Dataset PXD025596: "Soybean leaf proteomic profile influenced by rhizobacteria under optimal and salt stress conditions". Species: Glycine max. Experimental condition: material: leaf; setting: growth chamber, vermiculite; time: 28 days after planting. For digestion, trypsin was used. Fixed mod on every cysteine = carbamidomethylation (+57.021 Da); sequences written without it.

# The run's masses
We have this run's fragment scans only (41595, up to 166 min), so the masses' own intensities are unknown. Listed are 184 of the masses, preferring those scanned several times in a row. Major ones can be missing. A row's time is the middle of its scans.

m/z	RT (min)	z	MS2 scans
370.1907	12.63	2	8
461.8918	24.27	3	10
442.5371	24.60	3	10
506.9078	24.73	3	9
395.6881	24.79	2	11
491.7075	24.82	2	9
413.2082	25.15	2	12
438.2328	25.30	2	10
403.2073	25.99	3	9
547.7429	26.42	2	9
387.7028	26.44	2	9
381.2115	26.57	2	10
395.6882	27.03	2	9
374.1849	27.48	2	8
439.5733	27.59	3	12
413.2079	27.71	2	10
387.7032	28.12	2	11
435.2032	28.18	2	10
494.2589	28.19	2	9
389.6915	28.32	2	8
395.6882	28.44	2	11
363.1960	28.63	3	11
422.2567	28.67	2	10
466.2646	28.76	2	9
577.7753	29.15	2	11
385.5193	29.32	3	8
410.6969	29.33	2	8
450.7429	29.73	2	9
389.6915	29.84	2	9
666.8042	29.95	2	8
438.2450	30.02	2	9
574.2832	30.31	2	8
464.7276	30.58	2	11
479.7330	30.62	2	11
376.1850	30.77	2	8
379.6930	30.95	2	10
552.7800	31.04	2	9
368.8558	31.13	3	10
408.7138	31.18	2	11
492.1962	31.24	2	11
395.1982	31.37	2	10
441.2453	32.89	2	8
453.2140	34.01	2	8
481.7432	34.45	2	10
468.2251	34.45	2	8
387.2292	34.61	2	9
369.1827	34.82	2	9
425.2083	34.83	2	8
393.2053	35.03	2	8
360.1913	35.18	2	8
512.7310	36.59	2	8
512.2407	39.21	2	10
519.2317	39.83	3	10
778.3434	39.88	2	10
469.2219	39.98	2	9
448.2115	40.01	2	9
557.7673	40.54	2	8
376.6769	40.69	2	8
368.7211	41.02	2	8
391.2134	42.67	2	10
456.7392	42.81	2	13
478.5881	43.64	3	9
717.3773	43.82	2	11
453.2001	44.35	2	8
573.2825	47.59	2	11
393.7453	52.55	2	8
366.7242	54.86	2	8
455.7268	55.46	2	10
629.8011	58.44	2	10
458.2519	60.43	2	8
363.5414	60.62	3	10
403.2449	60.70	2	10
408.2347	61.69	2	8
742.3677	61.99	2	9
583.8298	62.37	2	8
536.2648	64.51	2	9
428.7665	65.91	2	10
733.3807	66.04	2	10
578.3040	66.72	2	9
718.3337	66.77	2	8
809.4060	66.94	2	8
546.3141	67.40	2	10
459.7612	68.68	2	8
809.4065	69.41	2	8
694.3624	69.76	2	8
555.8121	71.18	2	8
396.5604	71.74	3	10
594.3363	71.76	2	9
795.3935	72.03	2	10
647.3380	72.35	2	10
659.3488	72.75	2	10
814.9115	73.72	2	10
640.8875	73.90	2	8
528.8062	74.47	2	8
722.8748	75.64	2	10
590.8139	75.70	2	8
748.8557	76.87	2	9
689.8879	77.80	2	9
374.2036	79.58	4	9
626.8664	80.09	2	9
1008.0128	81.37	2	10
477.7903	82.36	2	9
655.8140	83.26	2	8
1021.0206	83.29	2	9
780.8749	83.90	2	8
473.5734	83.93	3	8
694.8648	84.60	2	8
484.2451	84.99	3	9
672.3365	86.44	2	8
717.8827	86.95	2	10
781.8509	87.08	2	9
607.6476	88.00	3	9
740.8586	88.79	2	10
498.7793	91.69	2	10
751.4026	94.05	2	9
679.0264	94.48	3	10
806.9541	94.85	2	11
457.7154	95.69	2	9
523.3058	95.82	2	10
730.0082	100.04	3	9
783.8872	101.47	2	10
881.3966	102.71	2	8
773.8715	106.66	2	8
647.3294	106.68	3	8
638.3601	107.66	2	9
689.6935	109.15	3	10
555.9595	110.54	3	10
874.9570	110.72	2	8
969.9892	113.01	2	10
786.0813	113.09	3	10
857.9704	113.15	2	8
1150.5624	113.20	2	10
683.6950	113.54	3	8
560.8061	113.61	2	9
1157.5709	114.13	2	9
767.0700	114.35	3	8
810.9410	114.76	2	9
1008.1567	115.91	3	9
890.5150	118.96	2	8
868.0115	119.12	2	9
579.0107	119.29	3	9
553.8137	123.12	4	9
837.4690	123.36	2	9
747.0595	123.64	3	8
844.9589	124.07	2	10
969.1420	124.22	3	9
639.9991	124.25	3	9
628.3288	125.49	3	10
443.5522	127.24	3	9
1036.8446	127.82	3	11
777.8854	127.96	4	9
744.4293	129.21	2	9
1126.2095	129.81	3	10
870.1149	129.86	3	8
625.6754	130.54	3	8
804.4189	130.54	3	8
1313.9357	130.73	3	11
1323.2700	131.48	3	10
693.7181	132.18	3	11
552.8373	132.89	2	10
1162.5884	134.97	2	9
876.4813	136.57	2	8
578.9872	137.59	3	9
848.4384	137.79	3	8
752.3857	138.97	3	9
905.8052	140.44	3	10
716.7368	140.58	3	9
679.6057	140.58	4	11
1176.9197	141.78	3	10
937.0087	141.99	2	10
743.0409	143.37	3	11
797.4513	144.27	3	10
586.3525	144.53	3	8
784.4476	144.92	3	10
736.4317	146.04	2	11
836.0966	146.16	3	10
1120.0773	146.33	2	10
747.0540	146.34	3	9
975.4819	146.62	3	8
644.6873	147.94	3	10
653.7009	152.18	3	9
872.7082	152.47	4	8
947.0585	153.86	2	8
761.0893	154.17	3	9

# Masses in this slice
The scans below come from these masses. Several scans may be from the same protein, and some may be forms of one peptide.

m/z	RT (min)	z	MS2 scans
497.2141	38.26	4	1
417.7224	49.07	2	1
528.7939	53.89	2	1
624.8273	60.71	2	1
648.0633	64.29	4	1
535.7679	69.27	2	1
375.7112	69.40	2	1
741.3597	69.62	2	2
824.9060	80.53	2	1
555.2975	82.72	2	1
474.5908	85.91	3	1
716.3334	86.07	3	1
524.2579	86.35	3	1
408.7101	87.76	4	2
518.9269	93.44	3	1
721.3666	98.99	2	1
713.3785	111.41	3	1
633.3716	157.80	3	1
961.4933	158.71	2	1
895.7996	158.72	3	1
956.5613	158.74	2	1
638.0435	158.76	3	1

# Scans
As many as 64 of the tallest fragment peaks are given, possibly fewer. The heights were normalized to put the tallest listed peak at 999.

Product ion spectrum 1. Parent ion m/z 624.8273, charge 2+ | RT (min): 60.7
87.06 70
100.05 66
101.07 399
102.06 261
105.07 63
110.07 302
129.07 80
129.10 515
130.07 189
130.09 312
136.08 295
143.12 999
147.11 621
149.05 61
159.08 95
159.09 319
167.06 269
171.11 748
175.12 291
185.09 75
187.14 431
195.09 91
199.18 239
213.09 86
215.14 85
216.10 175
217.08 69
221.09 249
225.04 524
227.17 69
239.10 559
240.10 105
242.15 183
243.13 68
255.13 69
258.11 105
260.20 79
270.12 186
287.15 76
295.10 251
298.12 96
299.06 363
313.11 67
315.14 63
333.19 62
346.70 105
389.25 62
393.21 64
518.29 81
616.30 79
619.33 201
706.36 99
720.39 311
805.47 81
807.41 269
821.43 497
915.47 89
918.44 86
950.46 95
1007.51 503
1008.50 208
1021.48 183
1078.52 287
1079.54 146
ID: GLAGETTTETLR
Probability: 99%
Next best: none found
Ion assignments: {"imm. E": 102.06, "a2+": 143.12, "b2+": 171.11, "y1+": 175.12, "int AGE-H2O": 240.10, "b3+": 242.15, "int AGE": 258.11, "y3+": 389.25, "y4+": 518.29, "y5+": 619.33, "y6+": 720.39, "y7+": 821.43, "y8+": 950.46, "y9+": 1007.51, "y10+": 1078.52}

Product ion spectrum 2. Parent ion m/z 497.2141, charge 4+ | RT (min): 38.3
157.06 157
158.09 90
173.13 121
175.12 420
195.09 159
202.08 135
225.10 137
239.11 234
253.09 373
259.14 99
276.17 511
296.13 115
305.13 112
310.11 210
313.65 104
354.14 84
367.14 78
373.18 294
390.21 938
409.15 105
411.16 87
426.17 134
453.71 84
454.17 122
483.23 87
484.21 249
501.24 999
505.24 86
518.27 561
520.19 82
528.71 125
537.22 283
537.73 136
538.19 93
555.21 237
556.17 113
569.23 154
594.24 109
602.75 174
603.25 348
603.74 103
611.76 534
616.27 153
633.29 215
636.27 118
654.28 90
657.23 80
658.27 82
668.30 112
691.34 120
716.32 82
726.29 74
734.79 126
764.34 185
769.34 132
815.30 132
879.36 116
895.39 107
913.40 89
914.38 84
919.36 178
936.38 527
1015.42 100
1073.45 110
ID: SNDHTVSATHGDMDQNTR
Probability: 99%
Next best: none found
Ion assignments: {"y1-NH3+": 158.09, "y1+": 175.12, "int HG": 195.09, "b2+": 202.08, "int DH-CO": 225.10, "int HT": 239.11, "int DH": 253.09, "y2-NH3+": 259.14, "y2+": 276.17, "int HGD": 310.11, "int DHT": 354.14, "int NDH": 367.14, "y3-NH3+": 373.18, "y3+": 390.21, "int THGD": 411.16, "a4+": 426.17, "b4+": 454.17, "y4-NH3+": 501.24, "y4+": 518.27, "y9-NH3++": 528.71, "b5-NH3+": 538.19, "b5+": 555.21, "b12-H2O++": 602.75, "b12-NH3++": 603.25, "b12++": 611.76, "y5-NH3+": 616.27, "y5+": 633.29, "b6-H2O+": 636.27, "b6+": 654.28, "y12-NH3++": 658.27, "y13++": 716.32, "b14++": 734.79, "y6+": 764.34, "y7+": 879.36, "b9-H2O+": 895.39, "b9+": 913.40, "y8-NH3+": 919.36, "y8+": 936.38, "y9+": 1073.45}

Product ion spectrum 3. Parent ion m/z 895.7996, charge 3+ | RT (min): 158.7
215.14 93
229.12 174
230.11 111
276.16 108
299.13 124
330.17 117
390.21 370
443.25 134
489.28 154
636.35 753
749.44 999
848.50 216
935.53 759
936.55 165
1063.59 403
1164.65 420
ID: LDTLCDLYETLAITQSVIFVNTR
Probability: 99%
Next best: none found
Ion assignments: {"int TL": 215.14, "b2+": 229.12, "int TQ": 230.11, "y2+": 276.16, "b3+": 330.17, "y3+": 390.21, "b4+": 443.25, "y4+": 489.28, "y5+": 636.35, "y6+": 749.44, "y7+": 848.50, "y8+": 935.53, "y9+": 1063.59, "y10+": 1164.65}

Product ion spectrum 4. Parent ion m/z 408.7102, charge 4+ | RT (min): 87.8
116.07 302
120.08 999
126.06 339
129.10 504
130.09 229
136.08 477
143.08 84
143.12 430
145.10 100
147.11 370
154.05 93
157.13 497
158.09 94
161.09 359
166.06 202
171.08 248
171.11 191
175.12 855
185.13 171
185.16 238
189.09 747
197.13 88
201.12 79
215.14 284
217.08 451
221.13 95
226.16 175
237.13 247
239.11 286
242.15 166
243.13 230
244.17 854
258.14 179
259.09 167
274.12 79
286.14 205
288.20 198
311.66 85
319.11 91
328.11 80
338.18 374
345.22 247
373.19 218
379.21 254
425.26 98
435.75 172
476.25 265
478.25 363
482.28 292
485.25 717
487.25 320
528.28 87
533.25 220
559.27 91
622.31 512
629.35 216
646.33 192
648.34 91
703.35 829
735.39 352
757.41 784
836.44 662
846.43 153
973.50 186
ID: TSEELVHTLHFYR
Probability: 99%
Next best: none found
Ion assignments: {"imm. F": 120.08, "imm. Y": 136.08, "y1-NH3+": 158.09, "a2+": 161.09, "b2-H2O+": 171.08, "y1+": 175.12, "b2+": 189.09, "y4++": 311.66, "y2+": 338.18, "y7-H2O++": 478.25, "y3+": 485.25, "y7++": 487.25, "y4+": 622.31, "y5+": 735.39, "y6+": 836.44, "y7+": 973.50}
Likely interfering peptide: DGIAIGAFHAVR, charge 3, m/z 409.56; its peaks: b3+ 286.14, y3+ 345.22, y4+ 482.28, y5+ 629.35, y7+ 757.41

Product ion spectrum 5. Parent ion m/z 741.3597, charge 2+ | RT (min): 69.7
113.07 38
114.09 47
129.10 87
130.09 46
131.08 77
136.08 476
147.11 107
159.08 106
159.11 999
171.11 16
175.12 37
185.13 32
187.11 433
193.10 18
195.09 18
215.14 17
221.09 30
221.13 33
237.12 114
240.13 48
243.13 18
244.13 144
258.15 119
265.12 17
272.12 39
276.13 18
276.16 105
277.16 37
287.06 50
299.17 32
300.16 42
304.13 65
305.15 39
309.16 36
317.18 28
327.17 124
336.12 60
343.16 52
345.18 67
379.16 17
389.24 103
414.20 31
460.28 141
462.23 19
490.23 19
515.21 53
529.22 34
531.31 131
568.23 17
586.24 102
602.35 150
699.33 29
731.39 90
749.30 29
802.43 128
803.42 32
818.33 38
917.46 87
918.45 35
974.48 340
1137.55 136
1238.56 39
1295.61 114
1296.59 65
ID: SVGTYGDAEAAAIEK
Probability: 99%
Next best: none found
Ion assignments: {"y1-H2O+": 129.10, "y1-NH3+": 130.09, "int GT-CO": 131.08, "imm. Y": 136.08, "y1+": 147.11, "int GT": 159.08, "a2+": 159.11, "int AI": 185.13, "b2+": 187.11, "int YG-CO": 193.10, "int IE-CO": 215.14, "int YG": 221.09, "int TY-CO": 237.12, "int IE": 243.13, "b3+": 244.13, "y2-H2O+": 258.15, "int TY": 265.12, "int AEA": 272.12, "y2+": 276.16, "a4+": 317.18, "b4-H2O+": 327.17, "int YGD": 336.12, "int AEAA": 343.16, "b4+": 345.18, "int GTYG": 379.16, "y3+": 389.24, "y4+": 460.28, "b5-H2O+": 490.23, "y5+": 531.31, "y6+": 602.35, "y7+": 731.39, "y8+": 802.43, "y9+": 917.46, "y10+": 974.48, "y11+": 1137.55, "y13+": 1295.61}

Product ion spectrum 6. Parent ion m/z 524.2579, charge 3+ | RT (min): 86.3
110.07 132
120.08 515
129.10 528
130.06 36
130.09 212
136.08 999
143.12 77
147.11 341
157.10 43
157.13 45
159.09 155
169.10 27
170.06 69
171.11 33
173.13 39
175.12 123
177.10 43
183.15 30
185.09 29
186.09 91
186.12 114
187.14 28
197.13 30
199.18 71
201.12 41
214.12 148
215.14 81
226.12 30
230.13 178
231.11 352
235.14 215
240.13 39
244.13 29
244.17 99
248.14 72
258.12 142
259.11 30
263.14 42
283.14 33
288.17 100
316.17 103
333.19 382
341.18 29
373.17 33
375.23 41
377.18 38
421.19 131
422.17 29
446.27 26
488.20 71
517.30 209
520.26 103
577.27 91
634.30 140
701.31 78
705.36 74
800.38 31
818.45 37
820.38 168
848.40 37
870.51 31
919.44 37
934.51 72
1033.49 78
ID: QFYVNVDKEDWK
Probability: 99%
Next best: none found
Ion assignments: {"imm. F": 120.08, "y1-H2O+": 129.10, "y1-NH3+": 130.09, "imm. Y": 136.08, "y1+": 147.11, "imm. W": 159.09, "int VN-CO": 186.12, "int VN": 214.12, "int YV-CO": 235.14, "int DK": 244.13, "a2+": 248.14, "b2-H2O+": 258.12, "b2-NH3+": 259.11, "int YV": 263.14, "y2-NH3+": 316.17, "y2+": 333.19, "int DKE": 373.17, "int YVN": 377.18, "b3-H2O+": 421.19, "b3-NH3+": 422.17, "int DKED": 488.20, "b4-H2O+": 520.26, "y4+": 577.27, "b5-H2O+": 634.30, "y5+": 705.36, "y6+": 820.38, "b7-H2O+": 848.40, "y7+": 919.44, "y8+": 1033.49}

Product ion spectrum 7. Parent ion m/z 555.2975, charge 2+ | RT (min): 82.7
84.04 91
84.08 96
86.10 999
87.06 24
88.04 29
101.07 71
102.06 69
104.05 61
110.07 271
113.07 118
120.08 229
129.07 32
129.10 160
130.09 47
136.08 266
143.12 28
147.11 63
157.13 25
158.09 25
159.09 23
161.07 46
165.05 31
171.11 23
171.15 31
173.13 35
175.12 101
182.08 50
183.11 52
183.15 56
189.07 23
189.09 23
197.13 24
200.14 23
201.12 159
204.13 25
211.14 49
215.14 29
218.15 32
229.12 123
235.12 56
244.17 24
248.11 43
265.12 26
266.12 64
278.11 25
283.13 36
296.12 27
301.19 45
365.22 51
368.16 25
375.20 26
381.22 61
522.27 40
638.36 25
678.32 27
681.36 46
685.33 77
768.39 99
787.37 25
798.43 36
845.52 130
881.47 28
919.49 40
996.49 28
ID: LDISSASAFAK
Probability: 99%
Next best: none found
Ion assignments: {"imm. K-NH3": 84.08, "imm. L/I": 86.10, "imm. D": 88.04, "imm. F": 120.08, "y1-H2O+": 129.10, "y1-NH3+": 130.09, "y1+": 147.11, "y2-H2O+": 200.14, "a2+": 201.12, "y2+": 218.15, "b2+": 229.12, "y3+": 365.22, "y7+": 681.36, "y8+": 768.39, "y9+": 881.47, "y10+": 996.49}

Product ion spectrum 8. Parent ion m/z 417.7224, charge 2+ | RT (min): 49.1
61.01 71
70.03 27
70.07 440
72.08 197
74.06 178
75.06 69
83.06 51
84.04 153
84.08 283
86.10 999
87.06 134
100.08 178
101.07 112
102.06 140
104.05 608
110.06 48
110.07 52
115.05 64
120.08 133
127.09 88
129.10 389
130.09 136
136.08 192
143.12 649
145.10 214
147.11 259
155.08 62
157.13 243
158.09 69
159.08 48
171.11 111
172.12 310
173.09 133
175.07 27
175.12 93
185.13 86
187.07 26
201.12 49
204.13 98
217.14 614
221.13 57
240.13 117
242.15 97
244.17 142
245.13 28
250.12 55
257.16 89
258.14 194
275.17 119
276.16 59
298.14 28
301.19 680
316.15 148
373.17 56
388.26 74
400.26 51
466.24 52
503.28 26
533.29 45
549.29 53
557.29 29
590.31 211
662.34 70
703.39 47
ID: MLSDIQK
Probability: 99%
Next best: none found
Ion assignments: {"imm. Q-NH3": 84.04, "imm. K-NH3": 84.08, "imm. L/I": 86.10, "imm. Q": 101.07, "imm. M": 104.05, "y1-H2O+": 129.10, "y1-NH3+": 130.09, "y1+": 147.11, "a2+": 217.14, "b2+": 245.13, "y2-H2O+": 257.16, "y2-NH3+": 258.14, "y2+": 275.17, "int LSD-H2O": 298.14, "int LSD": 316.15, "y3+": 388.26, "y4+": 503.28, "y5+": 590.31, "y6+": 703.39}

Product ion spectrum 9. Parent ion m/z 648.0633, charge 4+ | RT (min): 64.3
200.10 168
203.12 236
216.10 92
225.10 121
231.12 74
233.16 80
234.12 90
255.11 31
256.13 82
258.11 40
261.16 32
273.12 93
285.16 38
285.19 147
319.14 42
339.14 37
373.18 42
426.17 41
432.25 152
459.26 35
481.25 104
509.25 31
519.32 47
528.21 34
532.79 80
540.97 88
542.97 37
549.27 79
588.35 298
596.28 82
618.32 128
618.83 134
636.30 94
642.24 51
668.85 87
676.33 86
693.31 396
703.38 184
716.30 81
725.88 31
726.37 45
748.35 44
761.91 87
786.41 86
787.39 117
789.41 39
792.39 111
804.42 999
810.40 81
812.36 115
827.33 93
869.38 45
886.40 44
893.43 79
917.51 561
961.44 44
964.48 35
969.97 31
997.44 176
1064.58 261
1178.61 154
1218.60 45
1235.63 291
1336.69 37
ID: AAGINSHSTDGQNTGNFITDRPSTK
Probability: 99%
Next best: none found
Ion assignments: {"b3+": 200.10, "int NT": 216.10, "int SH": 225.10, "int NTG-H2O": 255.11, "int NTG": 273.12, "int GIN": 285.16, "int GNF": 319.14, "int NSH": 339.14, "int TDR": 373.18, "int NSHS": 426.17, "y4+": 432.25, "y8++": 459.26, "y9++": 532.79, "y5+": 588.35, "y11++": 618.32, "y11++ M+1": 618.83, "y12++": 668.85, "y6+": 703.38, "y13++": 725.88, "y13++ M+1": 726.37, "y7-H2O+": 786.41, "y7-NH3+": 787.39, "y7+": 804.42, "y8+": 917.51, "y18-NH3++": 961.44, "y18++": 969.97, "y9+": 1064.58, "y10+": 1178.61, "y11-NH3+": 1218.60, "y11+": 1235.63, "y12+": 1336.69}

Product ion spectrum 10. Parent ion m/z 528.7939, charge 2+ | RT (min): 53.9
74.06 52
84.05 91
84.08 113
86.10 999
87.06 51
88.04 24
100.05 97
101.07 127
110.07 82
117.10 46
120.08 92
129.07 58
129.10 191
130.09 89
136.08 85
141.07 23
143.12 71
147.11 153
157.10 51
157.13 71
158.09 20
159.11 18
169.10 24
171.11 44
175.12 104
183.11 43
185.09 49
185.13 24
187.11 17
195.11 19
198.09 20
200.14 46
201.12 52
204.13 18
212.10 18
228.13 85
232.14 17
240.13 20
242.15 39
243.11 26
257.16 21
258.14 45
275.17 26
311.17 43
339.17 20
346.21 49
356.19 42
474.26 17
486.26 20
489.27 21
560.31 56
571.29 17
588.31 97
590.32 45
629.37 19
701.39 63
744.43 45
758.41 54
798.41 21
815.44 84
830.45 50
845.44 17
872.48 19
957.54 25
ID: AGLNLNQAQK
Probability: 99%
Next best: none found
Ion assignments: {"imm. Q-NH3": 84.05, "imm. K-NH3": 84.08, "imm. L/I": 86.10, "imm. N": 87.06, "a2+": 101.07, "b2+": 129.07, "y1-H2O+": 129.10, "y1-NH3+": 130.09, "int GL-CO": 143.12, "y1+": 147.11, "int GL": 171.11, "int LN-CO": 200.14, "int LN": 228.13, "b3+": 242.15, "int NQ": 243.11, "y2-H2O+": 257.16, "y2-NH3+": 258.14, "y2+": 275.17, "b4-NH3+": 339.17, "y3+": 346.21, "b4+": 356.19, "y4+": 474.26, "y5-NH3+": 571.29, "y5+": 588.31, "y6+": 701.39, "y7-NH3+": 798.41, "y7+": 815.44}

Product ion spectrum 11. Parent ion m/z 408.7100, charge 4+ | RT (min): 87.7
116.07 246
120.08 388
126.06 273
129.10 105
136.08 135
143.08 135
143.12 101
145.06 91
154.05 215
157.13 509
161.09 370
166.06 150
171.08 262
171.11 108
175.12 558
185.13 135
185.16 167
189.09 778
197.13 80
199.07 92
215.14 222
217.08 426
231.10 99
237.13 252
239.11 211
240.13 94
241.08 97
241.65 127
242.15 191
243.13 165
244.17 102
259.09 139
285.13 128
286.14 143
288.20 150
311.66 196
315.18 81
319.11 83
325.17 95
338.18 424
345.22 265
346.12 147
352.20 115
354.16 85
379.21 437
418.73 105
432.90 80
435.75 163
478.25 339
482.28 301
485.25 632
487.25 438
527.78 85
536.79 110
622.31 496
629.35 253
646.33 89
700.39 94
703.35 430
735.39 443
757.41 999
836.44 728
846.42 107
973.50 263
Same precursor as scan 4 and at about the same time. Recurring here: scan 4's y2+, y3+, y4+, y4++, y5+, y6+, y7+ and y7++.
ID: TSEELVHTLHFYR
Probability: 99%
Next best: none found
Ion assignments: {"imm. F": 120.08, "imm. Y": 136.08, "a2+": 161.09, "b2-H2O+": 171.08, "y1+": 175.12, "b2+": 189.09, "int TL-H2O": 197.13, "int SE-H2O": 199.07, "int TL": 215.14, "int SE": 217.08, "int EE-CO": 231.10, "int VH": 237.13, "int HT": 239.11, "int EE-H2O": 241.08, "int EL": 243.13, "int EE": 259.09, "int HF": 285.13, "y4++": 311.66, "y7+++": 325.17, "y2+": 338.18, "int SEE": 346.12, "int HTL": 352.20, "y6++": 418.73, "y7-H2O++": 478.25, "y3+": 485.25, "y7++": 487.25, "y8-H2O++": 527.78, "y8++": 536.79, "y4+": 622.31, "y5+": 735.39, "y6+": 836.44, "y7+": 973.50}
Likely interfering peptide: DGIAIGAFHAVR, charge 3, m/z 409.56; its peaks: b3+ 286.14, y3+ 345.22, y4+ 482.28, y5+ 629.35, y6+ 700.39, y7+ 757.41

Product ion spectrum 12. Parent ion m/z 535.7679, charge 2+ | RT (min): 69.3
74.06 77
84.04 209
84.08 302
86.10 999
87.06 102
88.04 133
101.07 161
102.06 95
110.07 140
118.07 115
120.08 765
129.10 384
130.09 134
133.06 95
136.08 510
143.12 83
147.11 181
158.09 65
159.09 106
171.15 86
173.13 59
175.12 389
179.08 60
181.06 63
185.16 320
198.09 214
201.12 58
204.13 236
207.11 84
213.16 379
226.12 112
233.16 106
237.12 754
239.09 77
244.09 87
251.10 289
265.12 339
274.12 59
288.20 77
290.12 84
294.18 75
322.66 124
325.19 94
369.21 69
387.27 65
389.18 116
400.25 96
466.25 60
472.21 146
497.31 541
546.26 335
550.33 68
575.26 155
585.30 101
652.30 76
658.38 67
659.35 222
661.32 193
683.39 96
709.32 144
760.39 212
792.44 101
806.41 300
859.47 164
ID: TYFLGGAGER
Probability: 90%
Next best: none found
Ion assignments: {"a1+": 74.06, "imm. E-H2O": 84.04, "imm. L/I": 86.10, "imm. E": 102.06, "imm. F": 120.08, "imm. Y": 136.08, "y1-NH3+": 158.09, "y1+": 175.12, "a2+": 237.12, "b2+": 265.12, "y5-NH3+": 472.21, "y6+": 546.26, "y7+": 659.35, "y8+": 806.41}

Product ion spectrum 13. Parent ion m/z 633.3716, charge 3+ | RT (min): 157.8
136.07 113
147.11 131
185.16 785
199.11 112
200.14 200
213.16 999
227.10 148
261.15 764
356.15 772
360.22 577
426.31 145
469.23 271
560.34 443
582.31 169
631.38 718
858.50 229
ID: LVLPEELFVNIATVVGGK
Probability: 90%
Next best: none found
Ion assignments: {"y1+": 147.11, "a2+": 185.16, "int PE-CO": 199.11, "b2+": 213.16, "int PE": 227.10, "y3+": 261.15, "int PEE": 356.15, "y4+": 360.22, "int LPEE": 469.23, "y6+": 560.34, "y7+": 631.38, "y9+": 858.50}

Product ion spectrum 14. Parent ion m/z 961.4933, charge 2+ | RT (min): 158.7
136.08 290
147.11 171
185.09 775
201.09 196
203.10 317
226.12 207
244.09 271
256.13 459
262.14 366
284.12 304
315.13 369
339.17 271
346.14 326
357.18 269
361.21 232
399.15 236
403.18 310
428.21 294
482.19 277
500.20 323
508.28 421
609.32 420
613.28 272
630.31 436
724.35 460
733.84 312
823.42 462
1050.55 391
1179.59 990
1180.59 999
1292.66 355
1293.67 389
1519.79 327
ID: TTAENLIENLVDTFVDK
Probability: 99%
Next best: none found
Ion assignments: {"y1+": 147.11, "b2-H2O+": 185.09, "int AE": 201.09, "b2+": 203.10, "int EN": 244.09, "b3-H2O+": 256.13, "y2+": 262.14, "int ENL-H2O": 339.17, "int ENL": 357.18, "y3+": 361.21, "b4+": 403.18, "int AENL": 428.21, "b5-NH3+": 500.20, "y4+": 508.28, "y5+": 609.32, "b6-NH3+": 613.28, "b6+": 630.31, "y6+": 724.35, "y7+": 823.42, "y9+": 1050.55, "y10+": 1179.59, "y10+ M+1": 1180.59, "y11+": 1292.66, "y11+ M+1": 1293.67, "y13+": 1519.79}

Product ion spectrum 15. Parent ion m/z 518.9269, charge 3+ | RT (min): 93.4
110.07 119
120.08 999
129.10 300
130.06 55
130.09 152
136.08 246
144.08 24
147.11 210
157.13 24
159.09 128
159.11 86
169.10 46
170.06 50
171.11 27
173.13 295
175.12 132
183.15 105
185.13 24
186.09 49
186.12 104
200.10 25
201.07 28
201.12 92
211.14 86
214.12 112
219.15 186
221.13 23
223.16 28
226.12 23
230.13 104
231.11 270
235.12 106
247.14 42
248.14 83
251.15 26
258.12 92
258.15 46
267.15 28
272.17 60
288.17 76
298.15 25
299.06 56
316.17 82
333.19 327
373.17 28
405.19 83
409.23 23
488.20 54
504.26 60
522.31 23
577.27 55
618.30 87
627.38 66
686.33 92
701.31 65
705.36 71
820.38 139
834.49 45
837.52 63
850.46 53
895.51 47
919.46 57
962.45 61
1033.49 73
ID: QFFVNVDKEDWK
Probability: 99%
Next best: none found
Ion assignments: {"imm. F": 120.08, "y1-H2O+": 129.10, "y1-NH3+": 130.09, "y1+": 147.11, "imm. W": 159.09, "int VN-CO": 186.12, "int VN": 214.12, "int FV-CO": 219.15, "int FV": 247.14, "a2+": 248.14, "b2-H2O+": 258.12, "int KE": 258.15, "y2-NH3+": 316.17, "y2+": 333.19, "int DKE": 373.17, "b3-H2O+": 405.19, "int DKED": 488.20, "b4-H2O+": 504.26, "y4+": 577.27, "b5-H2O+": 618.30, "y5+": 705.36, "y6+": 820.38, "y7+": 919.46, "y8+": 1033.49}

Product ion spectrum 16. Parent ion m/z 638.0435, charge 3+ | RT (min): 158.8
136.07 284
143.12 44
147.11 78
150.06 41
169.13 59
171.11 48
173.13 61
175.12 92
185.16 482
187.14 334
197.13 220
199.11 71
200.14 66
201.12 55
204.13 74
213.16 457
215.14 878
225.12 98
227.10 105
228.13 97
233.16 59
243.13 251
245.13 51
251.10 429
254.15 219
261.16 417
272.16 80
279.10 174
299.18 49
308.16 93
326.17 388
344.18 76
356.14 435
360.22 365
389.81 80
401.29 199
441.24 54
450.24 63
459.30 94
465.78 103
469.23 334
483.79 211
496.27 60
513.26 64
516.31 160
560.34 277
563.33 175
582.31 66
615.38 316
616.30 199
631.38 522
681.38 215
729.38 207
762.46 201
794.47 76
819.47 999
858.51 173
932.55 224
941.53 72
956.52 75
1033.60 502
ID: LVLPEELFLNIATVVGGK
Probability: 99%
Next best: none found
Ion assignments: {"y1+": 147.11, "a2+": 185.16, "y2+": 204.13, "b2+": 213.16, "y3+": 261.16, "y6-NH3++": 272.16, "int PEE": 356.14, "y4+": 360.22, "y5+": 459.30, "int LPEE": 469.23, "y6+": 560.34, "y7+": 631.38, "b6+": 681.38, "int PEELFL": 729.38, "b7+": 794.47, "y9+": 858.51, "b8+": 941.53}
Likely interfering peptide: EITLGFVDLLR, charge 2, m/z 638.37; its peaks: y1+ 175.12, b2+ 243.13, b3+ 344.18, y3+ 401.29, y4+ 516.31, y5+ 615.38, y7+ 819.47, y8+ 932.55, y9+ 1033.60

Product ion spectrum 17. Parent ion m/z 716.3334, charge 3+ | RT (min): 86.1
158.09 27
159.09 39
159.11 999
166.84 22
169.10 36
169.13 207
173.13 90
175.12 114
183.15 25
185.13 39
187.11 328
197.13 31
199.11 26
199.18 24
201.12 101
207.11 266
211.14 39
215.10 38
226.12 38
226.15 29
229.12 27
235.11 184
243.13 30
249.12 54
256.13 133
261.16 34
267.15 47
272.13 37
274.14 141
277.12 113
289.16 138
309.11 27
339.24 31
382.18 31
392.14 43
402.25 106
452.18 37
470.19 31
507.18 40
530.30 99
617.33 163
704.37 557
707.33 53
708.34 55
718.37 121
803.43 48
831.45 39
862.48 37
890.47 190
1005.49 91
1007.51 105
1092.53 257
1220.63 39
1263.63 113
ID: SVSFFEDDKSDSVSSQINR
Probability: 99%
Next best: none found
Ion assignments: {"y1-NH3+": 158.09, "a2+": 159.11, "b2-H2O+": 169.10, "y1+": 175.12, "b2+": 187.11, "int SF-CO": 207.11, "int SF": 235.11, "int FE-CO": 249.12, "b3-H2O+": 256.13, "y2-NH3+": 272.13, "b3+": 274.14, "int FE": 277.12, "y2+": 289.16, "int SFF": 382.18, "int FED": 392.14, "y3+": 402.25, "y4+": 530.30, "y5+": 617.33, "y6+": 704.37, "y7+": 803.43, "y8+": 890.47, "y9+": 1005.49, "y10+": 1092.53, "y11+": 1220.63}

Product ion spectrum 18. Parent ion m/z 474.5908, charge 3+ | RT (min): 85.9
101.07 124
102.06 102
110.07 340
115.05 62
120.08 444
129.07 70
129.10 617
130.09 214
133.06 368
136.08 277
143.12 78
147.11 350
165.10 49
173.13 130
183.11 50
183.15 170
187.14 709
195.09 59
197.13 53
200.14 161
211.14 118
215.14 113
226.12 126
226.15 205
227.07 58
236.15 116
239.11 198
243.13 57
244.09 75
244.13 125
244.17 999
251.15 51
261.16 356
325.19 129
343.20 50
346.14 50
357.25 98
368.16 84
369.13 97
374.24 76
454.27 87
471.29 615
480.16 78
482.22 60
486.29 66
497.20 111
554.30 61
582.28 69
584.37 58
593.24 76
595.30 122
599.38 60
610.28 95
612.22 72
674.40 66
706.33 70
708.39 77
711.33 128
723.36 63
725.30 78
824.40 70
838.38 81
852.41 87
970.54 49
ID: DQCAHLLIPLNK
Probability: 99%
Next best: none found
Ion assignments: {"imm. Q": 101.07, "imm. H": 110.07, "y1-H2O+": 129.10, "y1-NH3+": 130.09, "y1+": 147.11, "b2-NH3+": 227.07, "y4++": 236.15, "b2+": 244.09, "y2-NH3+": 244.13, "y2+": 261.16, "int PLN": 325.19, "int CAH": 369.13, "y3+": 374.24, "y4-NH3+": 454.27, "y4+": 471.29, "int CAHL": 482.22, "y5+": 584.37, "b5+": 612.22, "b6+": 725.30, "b7+": 838.38}
Likely interfering peptide: TLTHEEILEIPK, charge 3, m/z 474.93; its peaks: b2+ 215.14, y2+ 244.17, y3+ 357.25, y4+ 486.29, b5+ 582.28, y5+ 599.38, b6+ 711.33

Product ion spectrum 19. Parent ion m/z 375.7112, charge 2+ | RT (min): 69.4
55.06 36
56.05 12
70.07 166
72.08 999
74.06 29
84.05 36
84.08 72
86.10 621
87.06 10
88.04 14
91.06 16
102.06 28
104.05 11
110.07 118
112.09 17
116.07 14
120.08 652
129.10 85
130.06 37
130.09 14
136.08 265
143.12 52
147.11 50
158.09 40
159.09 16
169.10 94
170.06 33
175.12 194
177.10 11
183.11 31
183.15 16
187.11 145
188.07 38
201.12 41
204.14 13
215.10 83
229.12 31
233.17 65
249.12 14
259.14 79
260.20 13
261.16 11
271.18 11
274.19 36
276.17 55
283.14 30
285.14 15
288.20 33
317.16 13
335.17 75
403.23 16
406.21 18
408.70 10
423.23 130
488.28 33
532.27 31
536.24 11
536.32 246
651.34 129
ID: VSNFVGK
Probability: 45%
Next best: none found
Ion assignments: {"imm. V": 72.08, "imm. K-NH3": 84.08, "imm. N": 87.06, "imm. F": 120.08, "y1-H2O+": 129.10, "y1-NH3+": 130.09, "y1+": 147.11, "b2-H2O+": 169.10, "b2+": 187.11, "y2+": 204.14, "b3-H2O+": 283.14, "y6+": 651.34}

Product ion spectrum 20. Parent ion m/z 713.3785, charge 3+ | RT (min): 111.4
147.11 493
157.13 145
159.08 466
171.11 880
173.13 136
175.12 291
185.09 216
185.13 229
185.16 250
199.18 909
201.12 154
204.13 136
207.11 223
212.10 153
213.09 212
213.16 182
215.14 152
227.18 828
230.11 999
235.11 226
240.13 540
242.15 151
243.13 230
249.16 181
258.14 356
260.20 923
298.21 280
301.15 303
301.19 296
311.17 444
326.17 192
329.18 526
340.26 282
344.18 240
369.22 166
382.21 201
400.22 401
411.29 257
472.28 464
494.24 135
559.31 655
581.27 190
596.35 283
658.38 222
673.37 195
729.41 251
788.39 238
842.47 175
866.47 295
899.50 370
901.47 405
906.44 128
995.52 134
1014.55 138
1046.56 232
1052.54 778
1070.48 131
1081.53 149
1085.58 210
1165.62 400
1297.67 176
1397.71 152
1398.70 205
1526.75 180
ID: AVSAAVLETMIGEHAVSPDLK
Probability: 70%
Next best: AVSAAVLETMIGEHAVSPDIK (prob. 30%)
These differ only by I and L, which have the same mass.
Ion assignments (top candidate): {"y1+": 147.11, "int SA": 159.08, "b2+": 171.11, "int SP": 185.09, "int VL-CO": 185.16, "int SAA-H2O": 212.10, "int PD": 213.09, "int VL": 213.16, "int LE-CO": 215.14, "int SAA": 230.11, "b3-H2O+": 240.13, "int AAV": 242.15, "int LE": 243.13, "b3+": 258.14, "y2+": 260.20, "a4+": 301.19, "b4-H2O+": 311.17, "int PDL": 326.17, "b4+": 329.18, "int LET": 344.18, "b5-H2O+": 382.21, "b5+": 400.22, "y4+": 472.28, "y5+": 559.31, "y6+": 658.38, "y7+": 729.41, "y8+": 866.47, "y9+": 995.52, "y10+": 1052.54, "y11+": 1165.62, "y13+": 1397.71, "y13+ M+1": 1398.70, "y14+": 1526.75}

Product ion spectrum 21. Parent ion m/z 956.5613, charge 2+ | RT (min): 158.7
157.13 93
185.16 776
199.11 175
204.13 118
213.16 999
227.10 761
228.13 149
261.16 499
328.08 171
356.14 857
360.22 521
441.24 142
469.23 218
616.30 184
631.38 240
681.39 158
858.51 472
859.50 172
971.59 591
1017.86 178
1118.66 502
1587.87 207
Same neutral mass as scan 16, in a different charge state and at about the same time. The peaks in common include scan 16's b2+, b6+, y2+, y3+, y4+, y7+ and y9+.
ID: LVLPEELFLNIATVVGGK
Probability: 99%
Next best: none found
Ion assignments: {"a2+": 185.16, "int PE-CO": 199.11, "y2+": 204.13, "b2+": 213.16, "int PE": 227.10, "int LN": 228.13, "y3+": 261.16, "int PEE": 356.14, "y4+": 360.22, "int LPEE": 469.23, "int PEELF": 616.30, "y7+": 631.38, "b6+": 681.39, "y9+": 858.51, "y10+": 971.59, "y11+": 1118.66}

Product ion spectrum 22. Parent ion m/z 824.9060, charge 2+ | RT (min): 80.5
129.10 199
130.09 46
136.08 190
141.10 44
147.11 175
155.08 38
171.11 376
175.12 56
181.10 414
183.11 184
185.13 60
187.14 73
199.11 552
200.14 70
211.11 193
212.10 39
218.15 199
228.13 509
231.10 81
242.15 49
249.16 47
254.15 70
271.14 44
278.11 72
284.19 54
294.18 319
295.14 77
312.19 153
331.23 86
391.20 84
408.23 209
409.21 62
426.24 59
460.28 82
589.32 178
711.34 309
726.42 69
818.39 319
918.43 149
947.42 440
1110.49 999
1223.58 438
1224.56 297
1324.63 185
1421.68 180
ID: LNPTIYENDEELAK
Probability: 99%
Next best: none found
Ion assignments: {"y1-H2O+": 129.10, "y1-NH3+": 130.09, "imm. Y": 136.08, "y1+": 147.11, "int PT-CO": 171.11, "int PT-H2O": 181.10, "int LA": 185.13, "int PT": 199.11, "a2+": 200.14, "b2-NH3+": 211.11, "int NP": 212.10, "y2+": 218.15, "b2+": 228.13, "int PTI-H2O": 294.18, "int PTI": 312.19, "y3+": 331.23, "b4-H2O+": 408.23, "b4-NH3+": 409.21, "b4+": 426.24, "y4+": 460.28, "y5+": 589.32, "y12++": 711.34, "y7+": 818.39, "y8+": 947.42, "y9+": 1110.49, "y10+": 1223.58, "y11+": 1324.63, "y12+": 1421.68}

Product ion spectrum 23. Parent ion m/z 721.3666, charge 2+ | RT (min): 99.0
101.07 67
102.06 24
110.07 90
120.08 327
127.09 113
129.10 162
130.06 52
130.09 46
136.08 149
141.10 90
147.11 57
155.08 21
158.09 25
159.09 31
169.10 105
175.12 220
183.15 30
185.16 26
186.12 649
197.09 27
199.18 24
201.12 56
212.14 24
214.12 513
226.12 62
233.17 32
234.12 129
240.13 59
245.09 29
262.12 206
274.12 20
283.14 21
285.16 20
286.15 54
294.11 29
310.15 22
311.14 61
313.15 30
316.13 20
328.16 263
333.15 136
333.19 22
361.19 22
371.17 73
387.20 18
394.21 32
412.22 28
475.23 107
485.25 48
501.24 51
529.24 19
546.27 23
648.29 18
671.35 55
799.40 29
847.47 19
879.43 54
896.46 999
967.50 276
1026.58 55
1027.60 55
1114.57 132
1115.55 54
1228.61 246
ID: NVNFAPGASVFYR
Probability: 99%
Next best: none found
Ion assignments: {"imm. F": 120.08, "int PG-CO": 127.09, "imm. Y": 136.08, "int AP-CO": 141.10, "int PG": 155.08, "y1-NH3+": 158.09, "int AP": 169.10, "y1+": 175.12, "a2+": 186.12, "b2-NH3+": 197.09, "b2+": 214.12, "int APG": 226.12, "int NF-CO": 234.12, "int NF": 262.12, "b3-H2O+": 310.15, "b3-NH3+": 311.14, "int PGAS": 313.15, "b3+": 328.16, "int NFA": 333.15, "int VNF": 361.19, "int PGASV": 412.22, "b4+": 475.23, "y3+": 485.25, "b5-NH3+": 529.24, "b5+": 546.27, "y5+": 671.35, "y7+": 799.40, "y8-NH3+": 879.43, "y8+": 896.46, "y9+": 967.50, "y10+": 1114.57, "y11+": 1228.61}

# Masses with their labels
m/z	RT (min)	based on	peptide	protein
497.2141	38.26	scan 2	SNDHTVSATHGDMDQNTR	a variant or close relative of RNA helicase (A0A0R4J4Z2)
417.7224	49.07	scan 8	MLSDIQK	a variant or close relative of RNA helicase (A0A0R4J4Z2)
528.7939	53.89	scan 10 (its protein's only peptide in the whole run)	AGLNLNQAQK	Iron-sulfur cluster biosynthesis family protein (I1J6G1) (rests on one peptide)
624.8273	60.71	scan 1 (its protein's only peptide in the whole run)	GLAGETTTETLR	RRM domain-containing protein (K7L2W0) (rests on one peptide)
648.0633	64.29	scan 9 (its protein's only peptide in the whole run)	AAGINSHSTDGQNTGNFITDRPSTK	Protein SPIRAL1-like 1 (I1JEG3) (rests on one peptide)
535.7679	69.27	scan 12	TYFLGGAGER	CHI1A
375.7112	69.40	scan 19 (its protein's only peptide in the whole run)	VSNFVGK (only a guess)	STAS domain-containing protein (I1MYU4), if the peptide is right (rests on one peptide)
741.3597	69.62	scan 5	SVGTYGDAEAAAIEK	CHI1A (or a close relative)
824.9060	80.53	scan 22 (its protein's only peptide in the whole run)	LNPTIYENDEELAK	Acireductone dioxygenase (I1NGJ7) (rests on one peptide)
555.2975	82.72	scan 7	LDISSASAFAK	Protein TRIGALACTOSYLDIACYLGLYCEROL 4, chloroplastic (A0A0R0J299)
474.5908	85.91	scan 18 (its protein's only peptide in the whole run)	DQCAHLLIPLNK	NADH dehydrogenase [ubiquinone] 1 beta subcomplex subunit 7 (C6SZG1) (rests on one peptide)
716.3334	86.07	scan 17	SVSFFEDDKSDSVSSQINR	Reticulon-like protein (I1KXW8)
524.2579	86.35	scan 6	QFYVNVDKEDWK	a variant or close relative of RNA helicase (A0A0R4J4Z2)
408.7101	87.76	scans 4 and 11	TSEELVHTLHFYR	CHI1A (or a close relative)
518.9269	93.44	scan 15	QFFVNVDKEDWK	a variant or close relative of RNA helicase (A0A0R4J4Z2)
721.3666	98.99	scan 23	NVNFAPGASVFYR	CHI1A
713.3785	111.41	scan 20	AVSAAVLETMIGEHAVSPDLK (I or L uncertain)	CHI1A (or a close relative)
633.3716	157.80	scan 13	LVLPEELFVNIATVVGGK	a variant or close relative of Reticulon-like protein (I1KXW8)
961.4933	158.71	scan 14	TTAENLIENLVDTFVDK	Reticulon-like protein (I1KXW8)
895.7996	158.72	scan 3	LDTLCDLYETLAITQSVIFVNTR	RNA helicase (A0A0R4J4Z2)
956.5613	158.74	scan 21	LVLPEELFLNIATVVGGK	Reticulon-like protein (I1KXW8)
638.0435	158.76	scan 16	LVLPEELFLNIATVVGGK	Reticulon-like protein (I1KXW8)

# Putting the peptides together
- Scans 2, 3, 6, 8 and 15: 5 peptides of RNA helicase (LOC110991261, A0A0R4J4Z2) or of its close relatives.
- Scans 4, 5, 11, 12, 20 and 23: 5 peptides of Chalcone--flavanone isomerase 1A (CHI1A, Q93XE6). These scans cover residues 26-35, 69-81, 119-133, 140-152 and 181-201 of its 218 residues. 3 of the peptides could also come from a close relative.
- Scans 13, 14, 16, 17 and 21: 4 peptides of Reticulon-like protein (LOC100801782, I1KXW8) or of its close relatives.